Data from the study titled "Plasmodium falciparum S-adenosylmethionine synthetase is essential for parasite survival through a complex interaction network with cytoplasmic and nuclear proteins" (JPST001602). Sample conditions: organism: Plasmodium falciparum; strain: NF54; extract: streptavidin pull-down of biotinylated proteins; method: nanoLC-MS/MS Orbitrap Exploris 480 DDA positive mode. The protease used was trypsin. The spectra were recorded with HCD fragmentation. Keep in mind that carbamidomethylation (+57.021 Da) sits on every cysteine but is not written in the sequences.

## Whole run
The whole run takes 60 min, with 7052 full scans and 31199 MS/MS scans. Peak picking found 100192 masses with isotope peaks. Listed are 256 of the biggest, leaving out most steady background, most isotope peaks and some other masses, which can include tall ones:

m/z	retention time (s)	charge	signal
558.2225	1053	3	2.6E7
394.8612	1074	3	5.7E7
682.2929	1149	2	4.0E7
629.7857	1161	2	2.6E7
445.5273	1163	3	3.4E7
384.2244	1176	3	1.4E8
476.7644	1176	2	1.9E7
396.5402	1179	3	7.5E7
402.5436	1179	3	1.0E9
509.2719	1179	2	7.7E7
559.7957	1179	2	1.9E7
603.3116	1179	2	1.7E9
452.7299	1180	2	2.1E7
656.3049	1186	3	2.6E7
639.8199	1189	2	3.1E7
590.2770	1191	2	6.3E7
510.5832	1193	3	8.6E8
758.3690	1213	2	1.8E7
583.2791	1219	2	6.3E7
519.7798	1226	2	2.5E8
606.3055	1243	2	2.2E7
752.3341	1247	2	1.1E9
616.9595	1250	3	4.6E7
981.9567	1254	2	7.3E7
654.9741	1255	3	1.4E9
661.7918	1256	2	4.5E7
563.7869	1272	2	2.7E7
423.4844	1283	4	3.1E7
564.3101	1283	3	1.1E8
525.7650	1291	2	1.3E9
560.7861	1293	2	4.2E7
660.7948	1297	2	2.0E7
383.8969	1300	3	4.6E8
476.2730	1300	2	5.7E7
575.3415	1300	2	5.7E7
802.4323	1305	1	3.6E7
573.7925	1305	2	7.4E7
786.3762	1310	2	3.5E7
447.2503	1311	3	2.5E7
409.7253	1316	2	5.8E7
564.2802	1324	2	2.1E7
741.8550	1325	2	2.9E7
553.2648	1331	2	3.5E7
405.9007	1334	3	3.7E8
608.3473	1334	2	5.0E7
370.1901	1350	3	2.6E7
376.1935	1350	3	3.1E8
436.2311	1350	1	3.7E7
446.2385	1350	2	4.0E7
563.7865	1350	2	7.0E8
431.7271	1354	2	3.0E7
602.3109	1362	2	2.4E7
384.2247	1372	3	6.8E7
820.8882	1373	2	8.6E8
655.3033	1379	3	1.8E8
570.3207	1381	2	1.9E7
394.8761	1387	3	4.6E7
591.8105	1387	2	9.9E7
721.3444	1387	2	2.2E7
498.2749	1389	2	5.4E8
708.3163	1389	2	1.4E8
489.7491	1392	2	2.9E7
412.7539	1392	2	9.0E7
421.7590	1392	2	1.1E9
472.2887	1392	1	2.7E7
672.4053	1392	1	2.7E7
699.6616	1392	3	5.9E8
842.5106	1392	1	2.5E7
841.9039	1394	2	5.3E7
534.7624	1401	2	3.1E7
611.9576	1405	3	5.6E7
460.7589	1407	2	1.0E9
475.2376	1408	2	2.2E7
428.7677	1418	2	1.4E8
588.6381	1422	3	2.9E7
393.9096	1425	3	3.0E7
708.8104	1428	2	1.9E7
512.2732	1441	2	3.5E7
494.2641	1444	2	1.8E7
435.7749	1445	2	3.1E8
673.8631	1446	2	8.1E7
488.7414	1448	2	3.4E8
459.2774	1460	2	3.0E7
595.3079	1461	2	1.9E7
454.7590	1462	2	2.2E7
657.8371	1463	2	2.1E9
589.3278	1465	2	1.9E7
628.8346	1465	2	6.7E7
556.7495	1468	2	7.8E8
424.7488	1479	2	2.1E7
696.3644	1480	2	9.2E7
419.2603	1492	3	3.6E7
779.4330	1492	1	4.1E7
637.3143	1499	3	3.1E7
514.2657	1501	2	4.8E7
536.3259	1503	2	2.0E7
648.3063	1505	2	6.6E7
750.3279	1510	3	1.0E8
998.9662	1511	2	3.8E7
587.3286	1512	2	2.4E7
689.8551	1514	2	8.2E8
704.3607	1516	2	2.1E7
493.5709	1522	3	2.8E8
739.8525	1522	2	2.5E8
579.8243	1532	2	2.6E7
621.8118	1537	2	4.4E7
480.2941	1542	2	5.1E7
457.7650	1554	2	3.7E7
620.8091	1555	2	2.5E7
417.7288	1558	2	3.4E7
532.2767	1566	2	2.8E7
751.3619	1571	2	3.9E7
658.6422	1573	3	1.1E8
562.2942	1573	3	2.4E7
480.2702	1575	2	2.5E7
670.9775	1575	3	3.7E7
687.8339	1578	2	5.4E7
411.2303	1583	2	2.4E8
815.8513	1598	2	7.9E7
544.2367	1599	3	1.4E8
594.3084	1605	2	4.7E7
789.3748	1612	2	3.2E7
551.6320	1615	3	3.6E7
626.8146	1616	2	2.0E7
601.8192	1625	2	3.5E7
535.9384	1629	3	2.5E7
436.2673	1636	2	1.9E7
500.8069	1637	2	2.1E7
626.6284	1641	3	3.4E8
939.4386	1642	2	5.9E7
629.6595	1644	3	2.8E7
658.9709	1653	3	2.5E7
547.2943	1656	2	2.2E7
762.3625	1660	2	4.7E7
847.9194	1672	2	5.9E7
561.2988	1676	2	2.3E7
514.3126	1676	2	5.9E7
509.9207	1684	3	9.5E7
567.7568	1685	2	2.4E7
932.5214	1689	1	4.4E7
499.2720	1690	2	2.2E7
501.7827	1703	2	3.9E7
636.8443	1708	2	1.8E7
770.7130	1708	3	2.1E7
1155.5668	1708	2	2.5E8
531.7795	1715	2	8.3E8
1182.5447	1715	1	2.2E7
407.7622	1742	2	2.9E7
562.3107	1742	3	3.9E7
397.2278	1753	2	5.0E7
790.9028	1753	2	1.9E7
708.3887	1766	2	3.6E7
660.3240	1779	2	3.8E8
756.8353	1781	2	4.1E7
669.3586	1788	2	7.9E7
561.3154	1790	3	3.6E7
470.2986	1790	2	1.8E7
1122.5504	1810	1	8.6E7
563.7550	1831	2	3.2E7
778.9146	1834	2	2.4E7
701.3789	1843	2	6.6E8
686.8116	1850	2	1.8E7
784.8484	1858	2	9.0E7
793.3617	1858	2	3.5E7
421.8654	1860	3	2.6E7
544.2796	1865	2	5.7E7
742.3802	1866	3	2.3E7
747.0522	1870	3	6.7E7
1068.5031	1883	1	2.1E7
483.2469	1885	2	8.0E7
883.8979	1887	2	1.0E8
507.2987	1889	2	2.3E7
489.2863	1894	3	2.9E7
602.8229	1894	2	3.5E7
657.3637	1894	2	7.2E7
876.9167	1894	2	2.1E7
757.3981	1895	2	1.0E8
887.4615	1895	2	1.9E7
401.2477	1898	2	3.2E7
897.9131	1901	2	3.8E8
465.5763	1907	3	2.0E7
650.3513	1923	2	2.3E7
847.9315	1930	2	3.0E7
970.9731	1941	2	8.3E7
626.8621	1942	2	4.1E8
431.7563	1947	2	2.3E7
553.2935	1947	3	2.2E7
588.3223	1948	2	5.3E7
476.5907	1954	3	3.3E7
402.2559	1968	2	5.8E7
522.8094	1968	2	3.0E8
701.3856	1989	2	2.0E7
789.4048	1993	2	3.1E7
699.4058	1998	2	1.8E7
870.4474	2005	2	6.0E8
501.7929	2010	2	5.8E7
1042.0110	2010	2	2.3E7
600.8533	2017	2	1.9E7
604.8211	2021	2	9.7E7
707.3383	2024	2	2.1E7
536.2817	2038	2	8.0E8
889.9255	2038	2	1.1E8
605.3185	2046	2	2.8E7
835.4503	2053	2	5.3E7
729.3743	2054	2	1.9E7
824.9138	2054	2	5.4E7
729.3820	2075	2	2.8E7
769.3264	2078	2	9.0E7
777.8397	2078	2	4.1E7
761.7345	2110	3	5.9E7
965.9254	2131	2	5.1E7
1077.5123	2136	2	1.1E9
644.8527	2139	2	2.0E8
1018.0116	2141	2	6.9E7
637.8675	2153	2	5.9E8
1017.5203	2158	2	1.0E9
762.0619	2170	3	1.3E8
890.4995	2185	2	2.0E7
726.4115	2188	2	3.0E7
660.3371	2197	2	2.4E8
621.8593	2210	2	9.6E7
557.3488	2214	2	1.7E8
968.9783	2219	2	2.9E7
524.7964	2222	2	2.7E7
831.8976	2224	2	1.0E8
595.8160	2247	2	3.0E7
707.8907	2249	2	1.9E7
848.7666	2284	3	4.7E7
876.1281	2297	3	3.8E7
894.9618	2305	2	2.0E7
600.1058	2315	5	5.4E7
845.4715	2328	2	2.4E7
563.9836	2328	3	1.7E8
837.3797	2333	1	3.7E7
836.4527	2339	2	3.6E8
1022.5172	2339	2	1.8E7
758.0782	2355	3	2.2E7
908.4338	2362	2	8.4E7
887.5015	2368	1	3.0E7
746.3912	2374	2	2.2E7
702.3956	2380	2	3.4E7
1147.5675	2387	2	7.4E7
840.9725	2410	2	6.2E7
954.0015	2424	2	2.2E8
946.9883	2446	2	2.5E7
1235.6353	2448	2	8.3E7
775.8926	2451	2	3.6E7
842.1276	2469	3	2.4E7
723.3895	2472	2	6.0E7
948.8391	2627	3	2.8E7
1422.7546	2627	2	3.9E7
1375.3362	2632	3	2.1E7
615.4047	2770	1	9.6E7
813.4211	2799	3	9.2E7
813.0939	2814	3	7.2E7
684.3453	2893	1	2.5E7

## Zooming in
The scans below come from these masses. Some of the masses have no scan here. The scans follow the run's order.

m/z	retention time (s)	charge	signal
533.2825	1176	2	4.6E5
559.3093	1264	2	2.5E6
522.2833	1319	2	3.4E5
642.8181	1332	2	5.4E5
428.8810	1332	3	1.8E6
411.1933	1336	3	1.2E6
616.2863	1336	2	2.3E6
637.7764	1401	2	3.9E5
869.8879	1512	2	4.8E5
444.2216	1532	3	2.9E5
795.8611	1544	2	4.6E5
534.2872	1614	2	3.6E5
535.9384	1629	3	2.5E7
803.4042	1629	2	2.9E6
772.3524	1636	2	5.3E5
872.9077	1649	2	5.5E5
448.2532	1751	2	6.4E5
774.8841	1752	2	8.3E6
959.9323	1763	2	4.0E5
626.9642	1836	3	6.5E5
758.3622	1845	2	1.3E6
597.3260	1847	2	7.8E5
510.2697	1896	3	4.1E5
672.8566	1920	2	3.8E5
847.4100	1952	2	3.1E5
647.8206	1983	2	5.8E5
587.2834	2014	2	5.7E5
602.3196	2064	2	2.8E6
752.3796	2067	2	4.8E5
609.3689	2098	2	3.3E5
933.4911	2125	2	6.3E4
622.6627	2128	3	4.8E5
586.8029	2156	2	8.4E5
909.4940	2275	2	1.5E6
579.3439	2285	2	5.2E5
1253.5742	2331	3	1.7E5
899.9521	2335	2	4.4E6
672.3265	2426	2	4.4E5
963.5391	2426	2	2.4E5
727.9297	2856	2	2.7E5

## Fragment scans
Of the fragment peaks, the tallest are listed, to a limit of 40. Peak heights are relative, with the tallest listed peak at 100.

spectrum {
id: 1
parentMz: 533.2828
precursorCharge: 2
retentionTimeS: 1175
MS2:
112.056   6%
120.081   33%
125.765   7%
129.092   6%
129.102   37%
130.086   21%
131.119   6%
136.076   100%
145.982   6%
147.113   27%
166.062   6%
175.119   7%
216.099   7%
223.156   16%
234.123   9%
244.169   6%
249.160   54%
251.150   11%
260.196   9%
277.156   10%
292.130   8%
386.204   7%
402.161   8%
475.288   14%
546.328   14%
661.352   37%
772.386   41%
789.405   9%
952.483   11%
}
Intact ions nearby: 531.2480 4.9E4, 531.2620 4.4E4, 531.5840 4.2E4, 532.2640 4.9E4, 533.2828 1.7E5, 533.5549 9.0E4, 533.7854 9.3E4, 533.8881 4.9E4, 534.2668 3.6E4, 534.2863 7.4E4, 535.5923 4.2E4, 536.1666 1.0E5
Candidate: LYQN(deam)ASQIK
Match probability: 99%
Ions assigned: immonium Y at 136.08, a(2) at 249.16, y(7)-NH3 at 772.39, y(1)-H2O at 129.10, y(6) at 661.35, y(1) at 147.11, y(1)-NH3 at 130.09, y(5) at 546.33, y(4) at 475.29, y(8) at 952.48, b(2) at 277.16, y(2) at 260.20, y(7) at 789.41, internal QN(deam)AS at 402.16, internal YQ at 292.13, y(7)-H2O(2+) at 386.20, internal SQ at 216.10

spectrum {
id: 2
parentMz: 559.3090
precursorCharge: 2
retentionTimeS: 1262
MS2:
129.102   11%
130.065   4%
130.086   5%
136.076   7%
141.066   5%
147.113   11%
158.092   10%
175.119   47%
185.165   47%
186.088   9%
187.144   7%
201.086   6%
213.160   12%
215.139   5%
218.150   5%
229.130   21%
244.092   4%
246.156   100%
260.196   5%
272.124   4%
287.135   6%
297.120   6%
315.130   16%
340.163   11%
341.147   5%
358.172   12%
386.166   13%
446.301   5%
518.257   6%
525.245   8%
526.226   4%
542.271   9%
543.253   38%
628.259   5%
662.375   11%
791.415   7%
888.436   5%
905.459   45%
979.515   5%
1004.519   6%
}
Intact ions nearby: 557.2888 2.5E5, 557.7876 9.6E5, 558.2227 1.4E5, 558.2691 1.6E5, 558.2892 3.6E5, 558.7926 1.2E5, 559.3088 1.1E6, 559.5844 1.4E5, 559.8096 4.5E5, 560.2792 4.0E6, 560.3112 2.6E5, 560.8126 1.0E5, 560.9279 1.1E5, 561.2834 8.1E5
Candidate: LVNESESVIK
Match probability: 99%
Ions assigned: a(2) at 185.17, y(8) at 905.46, b(2) at 213.16, y(6) at 662.38, y(1)-H2O at 129.10, y(1) at 147.11, y(7) at 791.42, y(9) at 1004.52, y(2) at 260.20, y(1)-NH3 at 130.09, y(8)-NH3 at 888.44, y(4) at 446.30

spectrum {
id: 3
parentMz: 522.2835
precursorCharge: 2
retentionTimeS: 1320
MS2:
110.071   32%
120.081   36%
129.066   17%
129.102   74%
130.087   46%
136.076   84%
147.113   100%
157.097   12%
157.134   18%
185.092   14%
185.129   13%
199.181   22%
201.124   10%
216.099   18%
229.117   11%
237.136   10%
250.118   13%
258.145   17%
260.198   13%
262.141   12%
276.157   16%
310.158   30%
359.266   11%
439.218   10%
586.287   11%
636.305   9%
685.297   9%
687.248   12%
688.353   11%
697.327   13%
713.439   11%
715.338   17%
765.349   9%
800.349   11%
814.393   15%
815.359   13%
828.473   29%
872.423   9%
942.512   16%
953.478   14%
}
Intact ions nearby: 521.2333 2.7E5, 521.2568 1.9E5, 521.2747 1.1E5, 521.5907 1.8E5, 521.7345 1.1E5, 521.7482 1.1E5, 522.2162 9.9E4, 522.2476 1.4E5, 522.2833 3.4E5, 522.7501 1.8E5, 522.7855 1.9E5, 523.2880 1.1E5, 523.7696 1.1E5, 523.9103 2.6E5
Candidate: TNDK(bio)VIK
Match probability: 90%
Ions assigned: y(1) at 147.11, y(1)-H2O at 129.10, y(1)-NH3 at 130.09, y(5) at 828.47, b(2) at 216.10, y(6) at 942.51, y(2) at 260.20, y(3) at 359.27, y(4) at 713.44, b(4) at 685.30

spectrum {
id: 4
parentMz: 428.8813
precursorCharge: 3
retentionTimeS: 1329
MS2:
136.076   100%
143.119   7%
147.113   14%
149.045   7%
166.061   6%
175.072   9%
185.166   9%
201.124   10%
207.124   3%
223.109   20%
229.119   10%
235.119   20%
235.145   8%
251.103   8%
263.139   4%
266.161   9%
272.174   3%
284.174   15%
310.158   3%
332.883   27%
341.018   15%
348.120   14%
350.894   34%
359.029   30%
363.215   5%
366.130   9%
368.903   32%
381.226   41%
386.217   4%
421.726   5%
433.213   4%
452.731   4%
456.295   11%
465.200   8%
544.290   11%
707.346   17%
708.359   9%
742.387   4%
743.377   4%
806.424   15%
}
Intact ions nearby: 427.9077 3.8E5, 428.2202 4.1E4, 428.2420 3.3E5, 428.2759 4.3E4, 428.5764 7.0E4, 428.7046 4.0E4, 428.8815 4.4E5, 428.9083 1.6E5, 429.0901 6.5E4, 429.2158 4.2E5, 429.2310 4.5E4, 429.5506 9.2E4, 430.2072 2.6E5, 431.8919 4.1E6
Candidate: IDSYVYYPHK
Match probability: 99%
Ions assigned: immonium Y at 136.08, y(3) at 381.23, internal PH at 235.12, internal SY-CO at 223.11, y(6) at 806.42, y(2) at 284.17, internal DSY-H2O at 348.12, y(1) at 147.11, y(4) at 544.29, b(2) at 229.12, a(2) at 201.12, internal DSY at 366.13, y(2)-H2O at 266.16, internal SY at 251.10, internal DSYV at 465.20, internal YV-CO at 235.15, y(3)-H2O at 363.22, internal YV at 263.14, internal PH-CO at 207.12

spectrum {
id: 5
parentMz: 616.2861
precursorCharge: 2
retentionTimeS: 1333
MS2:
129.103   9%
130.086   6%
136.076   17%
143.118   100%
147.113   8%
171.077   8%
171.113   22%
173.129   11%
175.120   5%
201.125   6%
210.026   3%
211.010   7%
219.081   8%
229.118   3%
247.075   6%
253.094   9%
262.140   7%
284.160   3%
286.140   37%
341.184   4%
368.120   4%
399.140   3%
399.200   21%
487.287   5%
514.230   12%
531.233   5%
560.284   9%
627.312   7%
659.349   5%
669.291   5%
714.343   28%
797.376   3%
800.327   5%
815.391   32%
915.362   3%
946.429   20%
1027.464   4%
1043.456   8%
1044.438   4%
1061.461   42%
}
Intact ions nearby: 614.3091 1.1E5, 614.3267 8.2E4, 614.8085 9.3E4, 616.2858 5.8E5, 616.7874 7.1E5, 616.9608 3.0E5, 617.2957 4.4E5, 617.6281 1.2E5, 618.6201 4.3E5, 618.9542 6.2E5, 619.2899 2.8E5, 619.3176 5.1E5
Candidate: GIDMTSLDHDK
Match probability: 99%
Ions assigned: a(2) at 143.12, y(9) at 1061.46, b(3) at 286.14, y(7) at 815.39, y(6) at 714.34, b(2) at 171.11, y(3) at 399.20, y(8) at 946.43, y(4) at 514.23, internal SL-CO at 173.13, y(1)-H2O at 129.10, internal DH at 253.09, internal DM-CO at 219.08, y(9)-H2O at 1043.46, y(1) at 147.11, y(5) at 627.31, y(2) at 262.14, internal DM at 247.08, y(1)-NH3 at 130.09, internal SL at 201.13, y(9)(2+) at 531.23, y(9)-NH3 at 1044.44, internal DHD at 368.12, y(7)-H2O at 797.38, internal ID at 229.12

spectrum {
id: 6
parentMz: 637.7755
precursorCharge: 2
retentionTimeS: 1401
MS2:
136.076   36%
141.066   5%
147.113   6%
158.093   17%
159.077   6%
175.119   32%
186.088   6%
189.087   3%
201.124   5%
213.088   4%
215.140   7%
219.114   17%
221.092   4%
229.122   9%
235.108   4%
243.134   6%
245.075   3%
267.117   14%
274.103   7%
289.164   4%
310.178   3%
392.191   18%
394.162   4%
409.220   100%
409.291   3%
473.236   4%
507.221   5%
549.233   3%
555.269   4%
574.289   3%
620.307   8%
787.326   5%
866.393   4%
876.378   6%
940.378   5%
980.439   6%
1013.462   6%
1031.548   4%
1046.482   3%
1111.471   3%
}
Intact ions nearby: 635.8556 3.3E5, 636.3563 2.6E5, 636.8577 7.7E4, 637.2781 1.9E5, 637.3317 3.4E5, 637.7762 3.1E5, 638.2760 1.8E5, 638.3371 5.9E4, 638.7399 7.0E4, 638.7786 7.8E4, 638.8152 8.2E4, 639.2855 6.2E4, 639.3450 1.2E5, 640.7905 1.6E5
Candidate: YMNYETYYK
Match probability: 99%
Ions assigned: immonium Y at 136.08, a(2) at 267.12, y(1) at 147.11, y(7) at 980.44, y(6) at 866.39, internal YET at 394.16, y(3) at 473.24, y(2) at 310.18, y(4) at 574.29, y(8) at 1111.47

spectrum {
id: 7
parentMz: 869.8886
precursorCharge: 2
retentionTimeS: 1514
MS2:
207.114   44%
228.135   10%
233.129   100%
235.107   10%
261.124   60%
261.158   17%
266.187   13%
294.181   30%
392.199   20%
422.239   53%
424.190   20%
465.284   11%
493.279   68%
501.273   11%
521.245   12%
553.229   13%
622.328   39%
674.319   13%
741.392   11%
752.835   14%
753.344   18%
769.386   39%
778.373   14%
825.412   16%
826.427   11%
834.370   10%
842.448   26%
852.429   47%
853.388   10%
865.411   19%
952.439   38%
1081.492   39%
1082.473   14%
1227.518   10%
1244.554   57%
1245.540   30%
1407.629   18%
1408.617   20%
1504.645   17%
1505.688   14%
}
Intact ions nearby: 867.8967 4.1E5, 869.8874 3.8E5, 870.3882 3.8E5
Candidate: AYPYYESSGSLEMNK
Match probability: 99%
Ions assigned: y(11) at 1244.55, a(2) at 207.11, y(10) at 1081.49, y(9) at 952.44, internal YPY at 424.19, y(3) at 392.20, y(8) at 865.41, y(12) at 1407.63, y(13) at 1504.65, y(2) at 261.16, y(13)(2+) at 752.84, y(7) at 778.37, internal PYYE at 553.23, y(4) at 521.25, b(2) at 235.11, y(11)-NH3 at 1227.52, y(14)(2+) at 834.37

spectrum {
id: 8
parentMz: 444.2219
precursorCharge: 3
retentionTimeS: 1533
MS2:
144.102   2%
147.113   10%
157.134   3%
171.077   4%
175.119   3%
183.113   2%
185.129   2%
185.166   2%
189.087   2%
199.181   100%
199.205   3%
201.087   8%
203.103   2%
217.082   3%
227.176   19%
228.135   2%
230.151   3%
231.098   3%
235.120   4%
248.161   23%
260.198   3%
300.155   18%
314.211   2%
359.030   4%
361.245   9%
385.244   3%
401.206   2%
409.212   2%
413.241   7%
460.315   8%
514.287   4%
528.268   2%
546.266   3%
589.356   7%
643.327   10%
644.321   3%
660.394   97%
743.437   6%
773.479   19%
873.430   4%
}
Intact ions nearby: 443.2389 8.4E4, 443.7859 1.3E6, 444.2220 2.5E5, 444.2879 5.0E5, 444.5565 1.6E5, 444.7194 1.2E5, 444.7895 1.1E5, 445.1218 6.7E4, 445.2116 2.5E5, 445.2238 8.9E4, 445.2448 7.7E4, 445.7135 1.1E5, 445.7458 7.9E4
Candidate: INTEMVPHFDK
Match probability: 90%
Ions assigned: y(1) at 147.11, y(5) at 643.33, y(7) at 873.43, y(4) at 546.27, y(3) at 409.21, b(2) at 228.14

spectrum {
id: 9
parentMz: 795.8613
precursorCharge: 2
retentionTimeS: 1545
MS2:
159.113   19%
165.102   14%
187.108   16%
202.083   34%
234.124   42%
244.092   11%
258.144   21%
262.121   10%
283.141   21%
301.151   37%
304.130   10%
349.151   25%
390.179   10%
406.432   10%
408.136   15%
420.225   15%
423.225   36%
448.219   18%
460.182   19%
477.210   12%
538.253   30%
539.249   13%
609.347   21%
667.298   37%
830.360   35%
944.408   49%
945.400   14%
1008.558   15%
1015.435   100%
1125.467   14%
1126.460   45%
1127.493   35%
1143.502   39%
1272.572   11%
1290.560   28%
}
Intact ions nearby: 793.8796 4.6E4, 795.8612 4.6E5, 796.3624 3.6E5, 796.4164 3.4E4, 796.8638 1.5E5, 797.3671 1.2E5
Candidate: VSNFQANYEDFEK
Match probability: 99%
Ions assigned: y(8) at 1015.44, y(7) at 944.41, y(9)-NH3 at 1126.46, internal NF-CO at 234.12, y(9) at 1143.50, b(3) at 301.15, y(5) at 667.30, y(3) at 423.23, y(6) at 830.36, internal SN at 202.08, y(4) at 538.25, y(10) at 1290.56, internal SNF at 349.15, b(3)-H2O at 283.14, y(2)-H2O at 258.14, a(2) at 159.11, b(4) at 448.22, b(2) at 187.11, a(4) at 420.23, y(9)-H2O at 1125.47, internal SNFQ at 477.21, y(10)-H2O at 1272.57, internal NFQ at 390.18, internal NF at 262.12

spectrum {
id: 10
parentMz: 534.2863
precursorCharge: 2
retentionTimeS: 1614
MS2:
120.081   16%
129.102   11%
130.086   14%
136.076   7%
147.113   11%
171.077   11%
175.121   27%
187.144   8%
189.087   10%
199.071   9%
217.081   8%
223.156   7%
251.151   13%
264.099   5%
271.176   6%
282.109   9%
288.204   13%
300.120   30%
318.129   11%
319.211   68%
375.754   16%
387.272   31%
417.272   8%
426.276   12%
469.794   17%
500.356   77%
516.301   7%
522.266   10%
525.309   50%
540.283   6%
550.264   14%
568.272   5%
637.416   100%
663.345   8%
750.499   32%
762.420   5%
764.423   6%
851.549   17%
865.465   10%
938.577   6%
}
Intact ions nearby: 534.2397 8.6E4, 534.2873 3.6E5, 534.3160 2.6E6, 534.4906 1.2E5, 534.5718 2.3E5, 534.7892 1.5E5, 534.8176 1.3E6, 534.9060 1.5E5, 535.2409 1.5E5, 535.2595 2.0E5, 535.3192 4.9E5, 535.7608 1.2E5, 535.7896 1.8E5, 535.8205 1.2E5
Candidate: TTTFEEIVK
Match probability: 90%
Ions assigned: immonium F at 120.08, y(1)-NH3 at 130.09, y(1) at 147.11, y(1)-H2O at 129.10, y(7) at 865.47, y(6) at 764.42

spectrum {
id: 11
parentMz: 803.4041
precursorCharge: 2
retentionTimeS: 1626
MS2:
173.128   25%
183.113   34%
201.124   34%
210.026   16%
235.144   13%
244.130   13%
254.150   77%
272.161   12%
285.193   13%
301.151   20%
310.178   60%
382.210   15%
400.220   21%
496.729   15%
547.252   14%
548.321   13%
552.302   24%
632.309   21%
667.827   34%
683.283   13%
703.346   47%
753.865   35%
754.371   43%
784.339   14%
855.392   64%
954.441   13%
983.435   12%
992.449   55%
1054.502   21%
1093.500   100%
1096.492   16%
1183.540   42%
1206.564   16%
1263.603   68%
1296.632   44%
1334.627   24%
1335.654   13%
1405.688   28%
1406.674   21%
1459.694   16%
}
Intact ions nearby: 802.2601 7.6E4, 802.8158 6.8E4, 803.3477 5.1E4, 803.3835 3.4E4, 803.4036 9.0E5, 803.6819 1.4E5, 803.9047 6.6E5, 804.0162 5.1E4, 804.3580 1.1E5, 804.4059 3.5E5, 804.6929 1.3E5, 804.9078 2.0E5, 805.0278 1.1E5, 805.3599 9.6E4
Candidate: VTAAGITHGMDELYK
Match probability: 99%
Ions assigned: y(9) at 1093.50, b(3)-H2O at 254.15, y(11) at 1263.60, y(7) at 855.39, y(2) at 310.18, y(8) at 992.45, y(13)(2+) at 703.35, b(13) at 1296.63, y(14)(2+) 13C at 754.37, b(12) at 1183.54, y(14)(2+) at 753.87, b(2)-H2O at 183.11, b(2) at 201.12, y(12)(2+) at 667.83, y(13) at 1405.69, a(2) at 173.13, y(12) at 1334.63, y(4) at 552.30, b(11) at 1054.50, b(5) at 400.22, y(11)(2+) at 632.31, internal TAAG at 301.15, b(14) at 1459.69, y(10) at 1206.56, b(5)-H2O at 382.21, y(8)(2+) at 496.73, y(9)(2+) at 547.25, internal TAA at 244.13, b(3) at 272.16

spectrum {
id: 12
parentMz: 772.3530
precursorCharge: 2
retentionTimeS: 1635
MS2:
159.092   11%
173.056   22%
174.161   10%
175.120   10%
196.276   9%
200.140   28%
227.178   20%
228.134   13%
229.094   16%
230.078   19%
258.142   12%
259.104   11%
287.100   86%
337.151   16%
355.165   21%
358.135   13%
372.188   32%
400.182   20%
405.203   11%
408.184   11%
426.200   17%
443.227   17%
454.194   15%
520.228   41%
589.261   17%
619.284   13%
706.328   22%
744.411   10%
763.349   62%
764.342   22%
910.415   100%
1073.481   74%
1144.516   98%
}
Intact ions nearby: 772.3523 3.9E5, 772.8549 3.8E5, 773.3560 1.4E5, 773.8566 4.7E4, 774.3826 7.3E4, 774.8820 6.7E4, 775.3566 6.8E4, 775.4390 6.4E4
Candidate: GDNIAYFGSVDEEK
Match probability: 99%
Ions assigned: y(8) at 910.42, y(10) at 1144.52, b(3) at 287.10, y(9) at 1073.48, y(7) at 763.35, y(4) at 520.23, a(4) at 372.19, internal NI-CO at 200.14, b(2) at 173.06, y(6) at 706.33, b(4) at 400.18, internal DN at 230.08, b(5)-NH3 at 454.19, internal NI at 228.13, y(2)-H2O at 258.14, a(3) at 259.10, y(3) at 405.20

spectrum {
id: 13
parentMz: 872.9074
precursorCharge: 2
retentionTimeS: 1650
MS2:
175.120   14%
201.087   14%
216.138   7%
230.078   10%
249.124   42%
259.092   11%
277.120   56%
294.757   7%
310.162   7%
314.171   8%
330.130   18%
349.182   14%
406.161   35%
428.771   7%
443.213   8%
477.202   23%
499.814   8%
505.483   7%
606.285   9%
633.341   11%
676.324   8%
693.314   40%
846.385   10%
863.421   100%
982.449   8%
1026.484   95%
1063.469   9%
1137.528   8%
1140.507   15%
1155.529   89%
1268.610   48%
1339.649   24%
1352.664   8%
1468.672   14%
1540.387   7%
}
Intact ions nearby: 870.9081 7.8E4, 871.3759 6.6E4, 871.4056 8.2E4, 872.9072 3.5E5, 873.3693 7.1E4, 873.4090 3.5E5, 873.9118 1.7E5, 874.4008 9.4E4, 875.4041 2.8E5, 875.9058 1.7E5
Candidate: FEEALEYGISQESSR
Match probability: 99%
Ions assigned: y(8) at 863.42, y(9) at 1026.48, y(10) at 1155.53, b(2) at 277.12, y(11) at 1268.61, a(2) at 249.12, y(6) at 693.31, b(3) at 406.16, y(12) at 1339.65, b(4) at 477.20, internal EEA at 330.13, y(1) at 175.12, y(3) at 349.18, internal EA at 201.09, internal EE at 259.09, y(5) at 606.29, y(10)-H2O at 1137.53, internal EAL at 314.17, internal EEAL at 443.21

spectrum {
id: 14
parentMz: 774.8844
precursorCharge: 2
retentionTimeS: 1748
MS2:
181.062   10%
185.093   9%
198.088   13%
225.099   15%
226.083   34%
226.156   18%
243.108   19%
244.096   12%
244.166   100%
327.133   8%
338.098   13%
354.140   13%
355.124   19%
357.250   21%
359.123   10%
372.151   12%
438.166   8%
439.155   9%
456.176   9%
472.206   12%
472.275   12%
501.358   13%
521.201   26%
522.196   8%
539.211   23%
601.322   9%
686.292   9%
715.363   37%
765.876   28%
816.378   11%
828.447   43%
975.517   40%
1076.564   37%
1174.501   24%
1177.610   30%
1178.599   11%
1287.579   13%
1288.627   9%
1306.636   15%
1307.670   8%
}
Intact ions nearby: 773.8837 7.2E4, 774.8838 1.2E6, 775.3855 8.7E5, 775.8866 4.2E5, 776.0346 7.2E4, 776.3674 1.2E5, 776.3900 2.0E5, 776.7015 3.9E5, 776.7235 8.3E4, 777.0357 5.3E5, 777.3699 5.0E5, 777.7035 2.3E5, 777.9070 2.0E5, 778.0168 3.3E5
Candidate: QNETTFLNEDLPK
Match probability: 99%
Ions assigned: y(2) at 244.17, y(7) at 828.45, y(8) at 975.52, y(9) at 1076.56, y(6) at 715.36, b(2)-NH3 at 226.08, y(10) at 1177.61, p-H2O(2+) at 765.88, b(10)-H2O at 1174.50, y(3) at 357.25, b(3)-NH3 at 355.12, b(2) at 243.11, y(2)-H2O at 226.16, b(2)-H2O at 225.10, b(11)-H2O at 1287.58, b(3)-H2O at 354.14, internal LNED at 472.21, y(4) at 472.28, b(3) at 372.15, internal NE at 244.10, internal NED at 359.12, y(5) at 601.32, b(4)-NH3 at 456.18

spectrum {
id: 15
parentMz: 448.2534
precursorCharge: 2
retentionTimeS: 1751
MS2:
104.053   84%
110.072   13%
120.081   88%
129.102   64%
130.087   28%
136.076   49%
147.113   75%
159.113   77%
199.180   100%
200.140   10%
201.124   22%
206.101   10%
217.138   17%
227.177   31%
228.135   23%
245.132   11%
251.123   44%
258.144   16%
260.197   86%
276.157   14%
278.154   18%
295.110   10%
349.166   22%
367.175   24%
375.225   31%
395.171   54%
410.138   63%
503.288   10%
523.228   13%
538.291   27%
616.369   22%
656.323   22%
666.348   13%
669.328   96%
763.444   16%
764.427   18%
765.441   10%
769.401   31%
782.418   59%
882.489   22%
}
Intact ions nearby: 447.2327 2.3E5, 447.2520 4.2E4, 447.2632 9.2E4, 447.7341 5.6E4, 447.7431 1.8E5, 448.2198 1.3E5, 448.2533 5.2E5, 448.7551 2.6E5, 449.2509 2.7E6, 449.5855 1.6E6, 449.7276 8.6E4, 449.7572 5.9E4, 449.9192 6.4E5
Candidate: ILMYDLK
Match probability: 99%
Ions assigned: a(2) at 199.18, y(5) at 669.33, y(2) at 260.20, immonium M at 104.05, y(1) at 147.11, y(1)-H2O at 129.10, internal MYD at 410.14, y(6) at 782.42, immonium Y at 136.08, y(3) at 375.23, b(2) at 227.18, y(1)-NH3 at 130.09, y(4) at 538.29, internal LM-CO at 217.14, internal LM at 245.13, internal MY at 295.11

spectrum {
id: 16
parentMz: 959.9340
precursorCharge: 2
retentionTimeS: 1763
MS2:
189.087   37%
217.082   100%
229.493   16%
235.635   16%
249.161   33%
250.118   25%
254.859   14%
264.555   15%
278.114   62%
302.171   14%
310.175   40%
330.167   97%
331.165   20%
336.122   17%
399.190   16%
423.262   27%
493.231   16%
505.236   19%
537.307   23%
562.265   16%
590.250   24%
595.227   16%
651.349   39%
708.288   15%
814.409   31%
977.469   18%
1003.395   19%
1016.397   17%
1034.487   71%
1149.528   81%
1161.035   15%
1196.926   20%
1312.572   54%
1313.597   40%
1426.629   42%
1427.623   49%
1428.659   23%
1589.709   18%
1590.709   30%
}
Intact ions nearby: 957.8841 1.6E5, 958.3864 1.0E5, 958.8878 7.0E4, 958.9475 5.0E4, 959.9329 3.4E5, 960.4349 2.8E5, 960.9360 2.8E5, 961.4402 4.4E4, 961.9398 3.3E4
Candidate: TDIYNYDGYYNNIYK
Match probability: 99%
Ions assigned: b(2) at 217.08, b(3) at 330.17, y(9) at 1149.53, y(8) at 1034.49, internal YN at 278.11, y(10) at 1312.57, y(11) 13C at 1427.62, y(11) at 1426.63, y(2) at 310.18, y(5) at 651.35, a(2) at 189.09, y(6) at 814.41, y(12) 13C at 1590.71, y(3) at 423.26, internal YN-CO at 250.12, b(5)-NH3 at 590.25, y(4) at 537.31, y(12) at 1589.71, y(7) at 977.47, internal YDG at 336.12, b(4) at 493.23, a(3) at 302.17

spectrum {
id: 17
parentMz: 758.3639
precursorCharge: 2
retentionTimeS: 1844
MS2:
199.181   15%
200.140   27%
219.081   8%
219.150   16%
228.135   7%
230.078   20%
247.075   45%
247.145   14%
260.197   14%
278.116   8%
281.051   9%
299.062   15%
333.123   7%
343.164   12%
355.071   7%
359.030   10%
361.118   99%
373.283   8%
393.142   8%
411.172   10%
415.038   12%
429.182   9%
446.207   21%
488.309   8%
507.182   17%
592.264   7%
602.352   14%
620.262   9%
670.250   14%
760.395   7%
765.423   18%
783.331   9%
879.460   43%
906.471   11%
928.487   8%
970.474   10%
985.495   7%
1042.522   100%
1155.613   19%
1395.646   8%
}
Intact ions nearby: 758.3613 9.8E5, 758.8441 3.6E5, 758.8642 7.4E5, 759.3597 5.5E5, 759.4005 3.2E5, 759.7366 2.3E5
Candidate: MDNIYNYNDIIK
Match probability: 99%
Ions assigned: y(8) at 1042.52, b(3) at 361.12, b(2) at 247.08, y(7) at 879.46, internal NI-CO at 200.14, internal DN at 230.08, y(9) at 1155.61, y(6) at 765.42, internal NYND at 507.18, y(2) at 260.20, y(5) at 602.35, internal DNI at 343.16, y(4) at 488.31, internal YN at 278.12, internal YND at 393.14, y(3) at 373.28, a(2) at 219.08, internal NI at 228.14, a(3) at 333.12

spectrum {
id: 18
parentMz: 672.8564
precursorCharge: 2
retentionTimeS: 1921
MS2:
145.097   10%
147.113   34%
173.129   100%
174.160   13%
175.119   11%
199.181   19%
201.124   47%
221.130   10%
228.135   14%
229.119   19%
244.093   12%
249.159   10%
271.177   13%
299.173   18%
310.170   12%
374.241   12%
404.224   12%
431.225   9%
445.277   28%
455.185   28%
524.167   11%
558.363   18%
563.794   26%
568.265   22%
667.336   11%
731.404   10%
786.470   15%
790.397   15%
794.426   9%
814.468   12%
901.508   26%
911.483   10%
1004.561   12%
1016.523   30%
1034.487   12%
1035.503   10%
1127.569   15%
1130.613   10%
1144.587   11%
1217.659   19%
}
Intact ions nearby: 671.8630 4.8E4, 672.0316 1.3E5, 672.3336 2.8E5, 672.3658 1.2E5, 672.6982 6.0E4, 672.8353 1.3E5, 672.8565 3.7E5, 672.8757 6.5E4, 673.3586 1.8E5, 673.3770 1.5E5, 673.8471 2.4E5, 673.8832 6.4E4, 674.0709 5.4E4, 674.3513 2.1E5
Candidate: SLQDDLDIANIK
Match probability: 99%
Ions assigned: a(2) at 173.13, b(2) at 201.12, y(1) at 147.11, y(9) at 1016.52, y(4) at 445.28, y(10)-H2O(2+) at 563.79, y(8) at 901.51, internal DL at 229.12, internal IAN at 299.17, y(5) at 558.36, y(10)-NH3 at 1127.57, y(7) at 786.47, internal NI at 228.14, internal QD at 244.09, y(3) at 374.24, y(10) at 1144.59

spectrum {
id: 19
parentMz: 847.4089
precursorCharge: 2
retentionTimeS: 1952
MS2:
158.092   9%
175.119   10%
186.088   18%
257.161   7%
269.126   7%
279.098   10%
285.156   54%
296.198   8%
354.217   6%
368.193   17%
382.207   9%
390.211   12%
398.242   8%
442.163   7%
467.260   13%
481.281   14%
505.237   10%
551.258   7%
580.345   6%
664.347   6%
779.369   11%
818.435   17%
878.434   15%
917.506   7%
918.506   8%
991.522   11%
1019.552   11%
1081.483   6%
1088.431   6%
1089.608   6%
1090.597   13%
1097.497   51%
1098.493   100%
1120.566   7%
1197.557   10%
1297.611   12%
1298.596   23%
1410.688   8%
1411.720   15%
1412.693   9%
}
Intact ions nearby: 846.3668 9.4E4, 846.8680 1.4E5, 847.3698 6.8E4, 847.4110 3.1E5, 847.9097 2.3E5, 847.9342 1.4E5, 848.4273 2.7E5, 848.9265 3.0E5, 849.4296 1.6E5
Candidate: YDYYATVGLSTLGDR
Match probability: 90%
Ions assigned: y(8) at 818.44, y(1) at 175.12, b(2) at 279.10, y(1)-NH3 at 158.09, y(9) 13C at 918.51, y(9) at 917.51, b(3) at 442.16
Looks chimeric with: NAVITVPAYFNDSQR (2+, m/z 847.93): b(2) at 186.09, b(3) at 285.16, y(3) at 390.21, b(4) at 398.24, y(4) at 505.24, y(9) at 1097.50

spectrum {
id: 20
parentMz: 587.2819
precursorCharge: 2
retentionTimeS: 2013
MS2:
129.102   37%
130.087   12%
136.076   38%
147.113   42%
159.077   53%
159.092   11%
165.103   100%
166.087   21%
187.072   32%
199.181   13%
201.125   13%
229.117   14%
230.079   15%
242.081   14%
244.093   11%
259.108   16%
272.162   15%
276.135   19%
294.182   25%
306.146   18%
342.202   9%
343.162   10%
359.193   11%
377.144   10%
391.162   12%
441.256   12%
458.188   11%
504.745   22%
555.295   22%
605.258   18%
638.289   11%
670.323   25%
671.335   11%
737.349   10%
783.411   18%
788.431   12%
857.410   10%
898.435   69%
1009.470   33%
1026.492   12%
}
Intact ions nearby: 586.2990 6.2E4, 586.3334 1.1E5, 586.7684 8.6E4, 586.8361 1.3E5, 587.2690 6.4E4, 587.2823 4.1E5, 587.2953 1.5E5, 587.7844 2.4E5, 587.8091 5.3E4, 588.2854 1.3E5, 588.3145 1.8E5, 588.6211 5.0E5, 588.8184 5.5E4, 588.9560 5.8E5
Candidate: FQDIDNFFK
Match probability: 99%
Ions assigned: y(7) at 898.44, y(1) at 147.11, y(1)-H2O at 129.10, y(8)-NH3 at 1009.47, y(2) at 294.18, y(5) at 670.32, y(4) at 555.30, y(8)-H2O(2+) at 504.75, b(2) at 276.14, y(6) at 783.41, b(2)-NH3 at 259.11, y(3) at 441.26, y(8) at 1026.49, b(3) at 391.16, y(1)-NH3 at 130.09, internal DIDN at 458.19, internal IDN at 343.16, internal DNF at 377.14

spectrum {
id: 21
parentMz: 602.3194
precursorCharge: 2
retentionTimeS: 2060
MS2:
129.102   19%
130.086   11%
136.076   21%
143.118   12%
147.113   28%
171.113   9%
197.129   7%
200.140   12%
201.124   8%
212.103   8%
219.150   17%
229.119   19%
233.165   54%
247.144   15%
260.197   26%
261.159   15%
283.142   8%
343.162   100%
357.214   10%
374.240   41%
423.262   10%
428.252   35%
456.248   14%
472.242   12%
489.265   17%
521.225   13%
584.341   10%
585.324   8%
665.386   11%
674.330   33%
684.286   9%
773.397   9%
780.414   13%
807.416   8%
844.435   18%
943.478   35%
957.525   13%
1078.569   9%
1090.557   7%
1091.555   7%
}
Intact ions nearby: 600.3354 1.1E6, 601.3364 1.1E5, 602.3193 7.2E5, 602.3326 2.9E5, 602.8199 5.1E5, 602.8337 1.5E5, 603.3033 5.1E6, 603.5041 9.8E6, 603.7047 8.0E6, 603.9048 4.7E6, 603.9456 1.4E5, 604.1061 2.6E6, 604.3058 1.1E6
Candidate: LFYDIEYIK
Match probability: 99%
Ions assigned: a(2) at 233.17, y(7) at 943.48, y(1) at 147.11, y(2) at 260.20, immonium Y at 136.08, y(1)-H2O at 129.10, b(2) at 261.16, y(6) at 780.41, internal YDIE at 521.23, y(7)(2+) at 472.24, y(1)-NH3 at 130.09, y(5) at 665.39, y(3) at 423.26, y(8) 13C at 1091.56, y(8) at 1090.56

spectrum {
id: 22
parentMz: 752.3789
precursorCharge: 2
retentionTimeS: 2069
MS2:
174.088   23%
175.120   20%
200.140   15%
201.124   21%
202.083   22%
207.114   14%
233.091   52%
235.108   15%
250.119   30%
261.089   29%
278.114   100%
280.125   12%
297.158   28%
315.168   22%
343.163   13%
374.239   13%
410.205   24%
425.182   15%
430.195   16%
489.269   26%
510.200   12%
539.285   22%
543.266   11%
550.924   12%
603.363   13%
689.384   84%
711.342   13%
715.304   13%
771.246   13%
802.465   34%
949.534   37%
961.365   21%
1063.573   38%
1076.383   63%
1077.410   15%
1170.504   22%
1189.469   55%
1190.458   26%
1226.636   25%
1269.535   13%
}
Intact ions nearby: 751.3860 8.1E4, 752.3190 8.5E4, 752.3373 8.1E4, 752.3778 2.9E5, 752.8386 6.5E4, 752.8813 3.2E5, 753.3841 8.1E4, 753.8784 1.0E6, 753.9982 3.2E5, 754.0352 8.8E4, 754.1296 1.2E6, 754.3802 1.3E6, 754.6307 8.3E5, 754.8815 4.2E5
Candidate: YNYNFISIDNIK
Match probability: 99%
Ions assigned: b(2) at 278.11, y(6) at 689.38, y(9) at 1063.57, y(8) at 949.53, y(7) at 802.47, a(2) at 250.12, b(2)-NH3 at 261.09, y(4) at 489.27, y(10) at 1226.64, internal SIDN at 430.20, internal YNF at 425.18, y(3) at 374.24, internal IDN at 343.16

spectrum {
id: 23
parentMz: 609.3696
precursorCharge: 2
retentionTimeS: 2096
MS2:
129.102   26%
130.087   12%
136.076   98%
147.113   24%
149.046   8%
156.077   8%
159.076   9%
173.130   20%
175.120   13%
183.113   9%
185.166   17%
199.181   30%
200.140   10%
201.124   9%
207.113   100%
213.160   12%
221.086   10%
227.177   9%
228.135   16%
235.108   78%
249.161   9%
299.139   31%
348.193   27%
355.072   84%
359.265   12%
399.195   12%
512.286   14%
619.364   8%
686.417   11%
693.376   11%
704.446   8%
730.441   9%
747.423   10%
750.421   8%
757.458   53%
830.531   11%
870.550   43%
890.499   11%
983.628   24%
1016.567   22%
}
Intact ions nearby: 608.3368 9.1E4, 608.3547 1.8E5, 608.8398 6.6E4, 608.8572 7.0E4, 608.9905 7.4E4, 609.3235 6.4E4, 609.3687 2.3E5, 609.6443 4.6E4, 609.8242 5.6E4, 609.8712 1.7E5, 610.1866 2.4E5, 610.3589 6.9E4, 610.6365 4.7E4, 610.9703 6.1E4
Candidate: SFLIANNVLVK
Match probability: 99%
Ions assigned: a(2) at 207.11, b(2) at 235.11, y(7) at 757.46, y(8) at 870.55, internal LI-CO at 199.18, b(3) at 348.19, y(1)-H2O at 129.10, y(1) at 147.11, y(9) at 983.63, internal VL-CO at 185.17, y(3) at 359.27, internal VL at 213.16, y(1)-NH3 at 130.09, y(6) at 686.42, internal LI at 227.18

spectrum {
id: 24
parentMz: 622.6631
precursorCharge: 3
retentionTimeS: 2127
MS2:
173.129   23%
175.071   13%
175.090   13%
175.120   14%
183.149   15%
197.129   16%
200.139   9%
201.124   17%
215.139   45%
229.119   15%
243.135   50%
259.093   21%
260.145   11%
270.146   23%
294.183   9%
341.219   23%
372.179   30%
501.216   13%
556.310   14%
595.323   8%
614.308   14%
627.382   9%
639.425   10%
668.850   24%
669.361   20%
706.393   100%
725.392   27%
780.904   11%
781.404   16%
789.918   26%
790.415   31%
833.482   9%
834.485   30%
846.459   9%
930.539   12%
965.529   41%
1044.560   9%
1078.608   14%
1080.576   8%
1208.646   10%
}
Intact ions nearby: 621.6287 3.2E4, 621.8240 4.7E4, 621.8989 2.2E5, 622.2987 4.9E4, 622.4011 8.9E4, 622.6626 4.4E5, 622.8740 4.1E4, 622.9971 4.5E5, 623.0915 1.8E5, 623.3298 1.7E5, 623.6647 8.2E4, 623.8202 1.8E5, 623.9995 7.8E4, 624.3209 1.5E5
Candidate: SSIEIEEIMKPIYASR
Match probability: 99%
Ions assigned: y(6) at 706.39, internal IE at 243.14, internal IE-CO at 215.14, y(8) at 965.53, y(13)(2+) 13C at 790.42, internal EIE at 372.18, y(7) at 834.49, y(12)(2+) at 725.39, y(13)(2+) at 789.92, y(11)(2+) at 668.85, b(3)-H2O at 270.15, internal SI-CO at 173.13, internal EE at 259.09, internal SI at 201.12, y(13)-NH3(2+) at 781.40, y(1) at 175.12, y(9) at 1078.61, b(2) at 175.07, internal MK at 260.15, y(13)-H2O(2+) at 780.90, y(14)(2+) at 846.46, y(10)-H2O(2+) at 595.32

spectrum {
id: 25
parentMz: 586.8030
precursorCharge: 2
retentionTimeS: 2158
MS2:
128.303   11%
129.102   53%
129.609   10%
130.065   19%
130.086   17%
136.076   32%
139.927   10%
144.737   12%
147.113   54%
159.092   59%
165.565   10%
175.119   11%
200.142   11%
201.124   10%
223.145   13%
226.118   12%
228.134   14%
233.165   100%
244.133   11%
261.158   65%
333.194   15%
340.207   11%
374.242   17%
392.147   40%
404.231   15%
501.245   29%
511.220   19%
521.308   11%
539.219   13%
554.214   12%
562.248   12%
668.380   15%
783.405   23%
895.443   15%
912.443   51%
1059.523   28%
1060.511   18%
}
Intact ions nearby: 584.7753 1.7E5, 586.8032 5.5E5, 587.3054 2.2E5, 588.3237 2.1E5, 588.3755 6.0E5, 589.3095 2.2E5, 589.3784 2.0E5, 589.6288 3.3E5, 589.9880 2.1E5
Candidate: IFEDFFINK
Match probability: 99%
Ions assigned: a(2) at 233.17, b(2) at 261.16, y(1) at 147.11, y(1)-H2O at 129.10, b(7) at 912.44, internal FED at 392.15, y(8) at 1059.52, y(6) at 783.41, y(1)-NH3 at 130.09, y(3) at 374.24, y(5) at 668.38, internal IN at 228.13, internal FEDF at 539.22, y(4) at 521.31, y(2)-NH3 at 244.13

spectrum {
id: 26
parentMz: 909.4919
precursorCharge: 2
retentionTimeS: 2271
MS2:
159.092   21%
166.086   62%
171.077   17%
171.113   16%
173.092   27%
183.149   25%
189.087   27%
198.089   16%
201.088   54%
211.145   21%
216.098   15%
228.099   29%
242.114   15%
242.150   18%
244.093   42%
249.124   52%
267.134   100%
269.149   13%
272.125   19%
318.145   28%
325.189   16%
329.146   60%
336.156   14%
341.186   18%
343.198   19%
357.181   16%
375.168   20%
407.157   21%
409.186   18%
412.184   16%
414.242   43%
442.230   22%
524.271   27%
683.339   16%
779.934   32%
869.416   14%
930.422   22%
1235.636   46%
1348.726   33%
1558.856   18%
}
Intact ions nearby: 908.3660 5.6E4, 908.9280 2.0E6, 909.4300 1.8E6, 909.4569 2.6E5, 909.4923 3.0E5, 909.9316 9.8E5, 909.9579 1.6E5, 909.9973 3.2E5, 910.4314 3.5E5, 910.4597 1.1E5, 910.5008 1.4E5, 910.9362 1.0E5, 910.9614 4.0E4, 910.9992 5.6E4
Candidate: GTTPILSEKIEYIK(bio)
Match probability: 35%
Lower-ranked matches: something unlisted - 65%
Ions assigned: y(8) at 1235.64, y(9) at 1348.73, y(11)(2+) at 779.93, y(11) at 1558.86, b(4) at 357.18, b(3)-H2O at 242.11

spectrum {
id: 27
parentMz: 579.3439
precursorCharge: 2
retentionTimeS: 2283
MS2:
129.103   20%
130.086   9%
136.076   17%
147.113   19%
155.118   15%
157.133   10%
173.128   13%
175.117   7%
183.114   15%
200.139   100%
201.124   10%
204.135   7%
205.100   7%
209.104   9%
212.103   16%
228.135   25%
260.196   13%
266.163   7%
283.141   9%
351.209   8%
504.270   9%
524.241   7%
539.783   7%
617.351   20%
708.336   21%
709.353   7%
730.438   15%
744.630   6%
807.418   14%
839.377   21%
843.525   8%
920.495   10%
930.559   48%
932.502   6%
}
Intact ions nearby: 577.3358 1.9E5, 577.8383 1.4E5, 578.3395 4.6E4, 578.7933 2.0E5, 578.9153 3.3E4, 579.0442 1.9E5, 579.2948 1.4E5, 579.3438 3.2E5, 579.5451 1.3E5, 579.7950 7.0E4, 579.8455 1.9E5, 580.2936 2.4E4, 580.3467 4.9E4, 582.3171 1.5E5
Candidate: NISLILEDLK
Match probability: 99%
Ions assigned: a(2) at 200.14, y(8) at 930.56, b(2) at 228.14, y(5) at 617.35, y(1)-H2O at 129.10, y(1) at 147.11, y(6) at 730.44, internal IS-H2O at 183.11, internal IS-CO at 173.13, y(2) at 260.20, internal IS at 201.12, y(1)-NH3 at 130.09, y(4) at 504.27, y(7) at 843.53

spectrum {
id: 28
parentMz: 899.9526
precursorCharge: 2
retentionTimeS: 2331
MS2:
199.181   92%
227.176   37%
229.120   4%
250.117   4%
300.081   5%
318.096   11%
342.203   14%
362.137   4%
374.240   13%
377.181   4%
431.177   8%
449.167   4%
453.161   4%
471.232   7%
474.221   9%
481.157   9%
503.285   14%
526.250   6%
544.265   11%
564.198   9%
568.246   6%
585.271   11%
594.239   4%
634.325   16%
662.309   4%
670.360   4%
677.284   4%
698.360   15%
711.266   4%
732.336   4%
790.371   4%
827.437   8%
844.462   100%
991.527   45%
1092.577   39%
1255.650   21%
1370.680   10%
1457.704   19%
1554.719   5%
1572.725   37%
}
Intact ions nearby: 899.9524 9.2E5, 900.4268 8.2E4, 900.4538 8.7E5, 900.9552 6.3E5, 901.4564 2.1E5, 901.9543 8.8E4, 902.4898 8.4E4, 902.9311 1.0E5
Candidate: IIDSDYTFPLMENIK
Match probability: 99%
Ions assigned: y(7) at 844.46, a(2) at 199.18, y(8) at 991.53, y(9) at 1092.58, b(2) at 227.18, y(13) at 1572.73, y(10) at 1255.65, y(12) at 1457.70, y(5) at 634.33, internal PLMENI at 698.36, b(3) at 342.20, y(4) at 503.29, y(3) at 374.24, internal PLMEN at 585.27, b(5) at 544.27, internal DSD at 318.10, y(11) at 1370.68, internal DSDY at 481.16, internal IDSD at 431.18, y(7)-NH3 at 827.44, internal PLME at 471.23, b(5)-H2O at 526.25, y(13)-H2O at 1554.72, internal DSD-H2O at 300.08, internal ID at 229.12, b(7)-H2O at 790.37

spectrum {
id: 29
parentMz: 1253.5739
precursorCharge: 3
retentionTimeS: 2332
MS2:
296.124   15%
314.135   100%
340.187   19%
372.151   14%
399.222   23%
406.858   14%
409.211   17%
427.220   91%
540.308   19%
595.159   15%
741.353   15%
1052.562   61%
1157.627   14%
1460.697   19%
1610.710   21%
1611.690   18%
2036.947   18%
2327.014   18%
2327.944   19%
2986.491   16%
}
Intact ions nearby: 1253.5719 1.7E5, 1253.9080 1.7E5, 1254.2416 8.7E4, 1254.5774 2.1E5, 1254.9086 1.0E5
Candidate: SPELIGAGDQGIM(ox)FGYATDETENYMPLTHHYATL
Match probability: 50%
Lower-ranked matches: SPELIGAGDQGIMFGYATDETENYM(ox)PLTHHYATL - 10%; something unlisted - 40%
These differ only in where the modification sits.
Ions assigned (first sequence): b(3) at 314.14, b(4) at 427.22, y(9) at 1052.56, a(4) at 399.22, internal PEL at 340.19, b(5) at 540.31, y(12) at 1460.70, y(20) at 2327.01, b(4)-H2O at 409.21, b(3)-H2O at 296.12, y(6) at 741.35, internal AGDQ at 372.15

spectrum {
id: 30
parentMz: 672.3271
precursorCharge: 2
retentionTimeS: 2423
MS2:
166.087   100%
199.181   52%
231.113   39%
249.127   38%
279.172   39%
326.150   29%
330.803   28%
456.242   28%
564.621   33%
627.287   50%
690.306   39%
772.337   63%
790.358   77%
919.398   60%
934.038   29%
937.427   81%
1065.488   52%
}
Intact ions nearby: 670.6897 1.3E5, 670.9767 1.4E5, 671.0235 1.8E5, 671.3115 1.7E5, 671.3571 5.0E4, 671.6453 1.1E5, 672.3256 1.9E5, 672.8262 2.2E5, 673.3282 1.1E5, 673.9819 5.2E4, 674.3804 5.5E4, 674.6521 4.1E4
Candidate: EFVNHYFQLF
Match probability: 99%
Ions assigned: y(1) at 166.09, b(7) at 937.43, b(6) at 790.36, b(6)-H2O at 772.34, b(8) at 1065.49, b(5) at 627.29, y(2) at 279.17, a(2) at 249.13

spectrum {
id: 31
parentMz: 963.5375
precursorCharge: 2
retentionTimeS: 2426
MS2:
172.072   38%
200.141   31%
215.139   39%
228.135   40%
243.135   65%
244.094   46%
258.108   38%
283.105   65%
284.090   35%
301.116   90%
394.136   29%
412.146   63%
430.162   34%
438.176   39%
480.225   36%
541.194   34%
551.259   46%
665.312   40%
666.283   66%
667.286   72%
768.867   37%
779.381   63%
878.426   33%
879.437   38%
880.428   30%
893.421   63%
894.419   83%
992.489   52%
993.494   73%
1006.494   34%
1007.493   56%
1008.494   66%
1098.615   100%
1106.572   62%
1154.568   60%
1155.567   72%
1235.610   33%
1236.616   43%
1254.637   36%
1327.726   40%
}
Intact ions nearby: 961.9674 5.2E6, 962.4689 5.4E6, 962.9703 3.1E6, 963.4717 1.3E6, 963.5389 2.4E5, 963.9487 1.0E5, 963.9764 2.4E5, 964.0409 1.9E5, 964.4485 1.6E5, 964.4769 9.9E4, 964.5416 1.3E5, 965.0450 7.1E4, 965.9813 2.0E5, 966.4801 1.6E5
Candidate: unknown

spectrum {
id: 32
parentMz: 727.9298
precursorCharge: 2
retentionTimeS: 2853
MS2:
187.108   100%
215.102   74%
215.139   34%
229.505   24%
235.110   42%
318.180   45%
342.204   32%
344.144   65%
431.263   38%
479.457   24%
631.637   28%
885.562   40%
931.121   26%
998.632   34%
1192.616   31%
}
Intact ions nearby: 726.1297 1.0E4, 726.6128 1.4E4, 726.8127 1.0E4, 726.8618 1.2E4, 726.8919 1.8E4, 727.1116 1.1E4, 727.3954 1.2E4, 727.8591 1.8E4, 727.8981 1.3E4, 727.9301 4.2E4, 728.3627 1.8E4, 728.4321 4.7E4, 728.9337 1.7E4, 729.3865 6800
Candidate: DVELLDLIILGNK
Match probability: 90%
Ions assigned: a(2) at 187.11, b(2) at 215.10, b(3) at 344.14, y(3) at 318.18, y(4) at 431.26, y(9) at 998.63, internal VEL at 342.20

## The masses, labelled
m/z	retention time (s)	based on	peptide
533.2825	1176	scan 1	LYQN(deam)ASQIK
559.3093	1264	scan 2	LVNESESVIK
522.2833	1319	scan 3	TNDK(bio)VIK
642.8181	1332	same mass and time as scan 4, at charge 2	IDSYVYYPHK
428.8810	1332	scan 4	IDSYVYYPHK
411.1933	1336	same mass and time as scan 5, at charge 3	GIDMTSLDHDK
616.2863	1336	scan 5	GIDMTSLDHDK
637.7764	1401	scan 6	YMNYETYYK
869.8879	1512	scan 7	AYPYYESSGSLEMNK
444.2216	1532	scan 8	INTEMVPHFDK
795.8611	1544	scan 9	VSNFQANYEDFEK
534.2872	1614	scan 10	TTTFEEIVK
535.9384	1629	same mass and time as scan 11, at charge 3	VTAAGITHGMDELYK
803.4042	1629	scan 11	VTAAGITHGMDELYK
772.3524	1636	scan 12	GDNIAYFGSVDEEK
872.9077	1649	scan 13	FEEALEYGISQESSR
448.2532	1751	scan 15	ILMYDLK
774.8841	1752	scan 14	QNETTFLNEDLPK
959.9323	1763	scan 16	TDIYNYDGYYNNIYK
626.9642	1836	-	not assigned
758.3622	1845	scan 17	MDNIYNYNDIIK
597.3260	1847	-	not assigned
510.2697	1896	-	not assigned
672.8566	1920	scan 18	SLQDDLDIANIK
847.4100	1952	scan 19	YDYYATVGLSTLGDR
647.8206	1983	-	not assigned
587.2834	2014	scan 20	FQDIDNFFK
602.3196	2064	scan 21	LFYDIEYIK
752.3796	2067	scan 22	YNYNFISIDNIK
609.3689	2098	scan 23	SFLIANNVLVK
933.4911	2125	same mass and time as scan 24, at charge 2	SSIEIEEIMKPIYASR
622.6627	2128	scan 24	SSIEIEEIMKPIYASR
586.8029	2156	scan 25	IFEDFFINK
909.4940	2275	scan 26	GTTPILSEKIEYIK(bio) (only a guess)
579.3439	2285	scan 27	NISLILEDLK
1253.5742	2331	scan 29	SPELIGAGDQGIM(ox)FGYATDETENYMPLTHHYATL (uncertain)
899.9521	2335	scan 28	IIDSDYTFPLMENIK
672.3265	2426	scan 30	EFVNHYFQLF
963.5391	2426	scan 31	not assigned
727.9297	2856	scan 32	DVELLDLIILGNK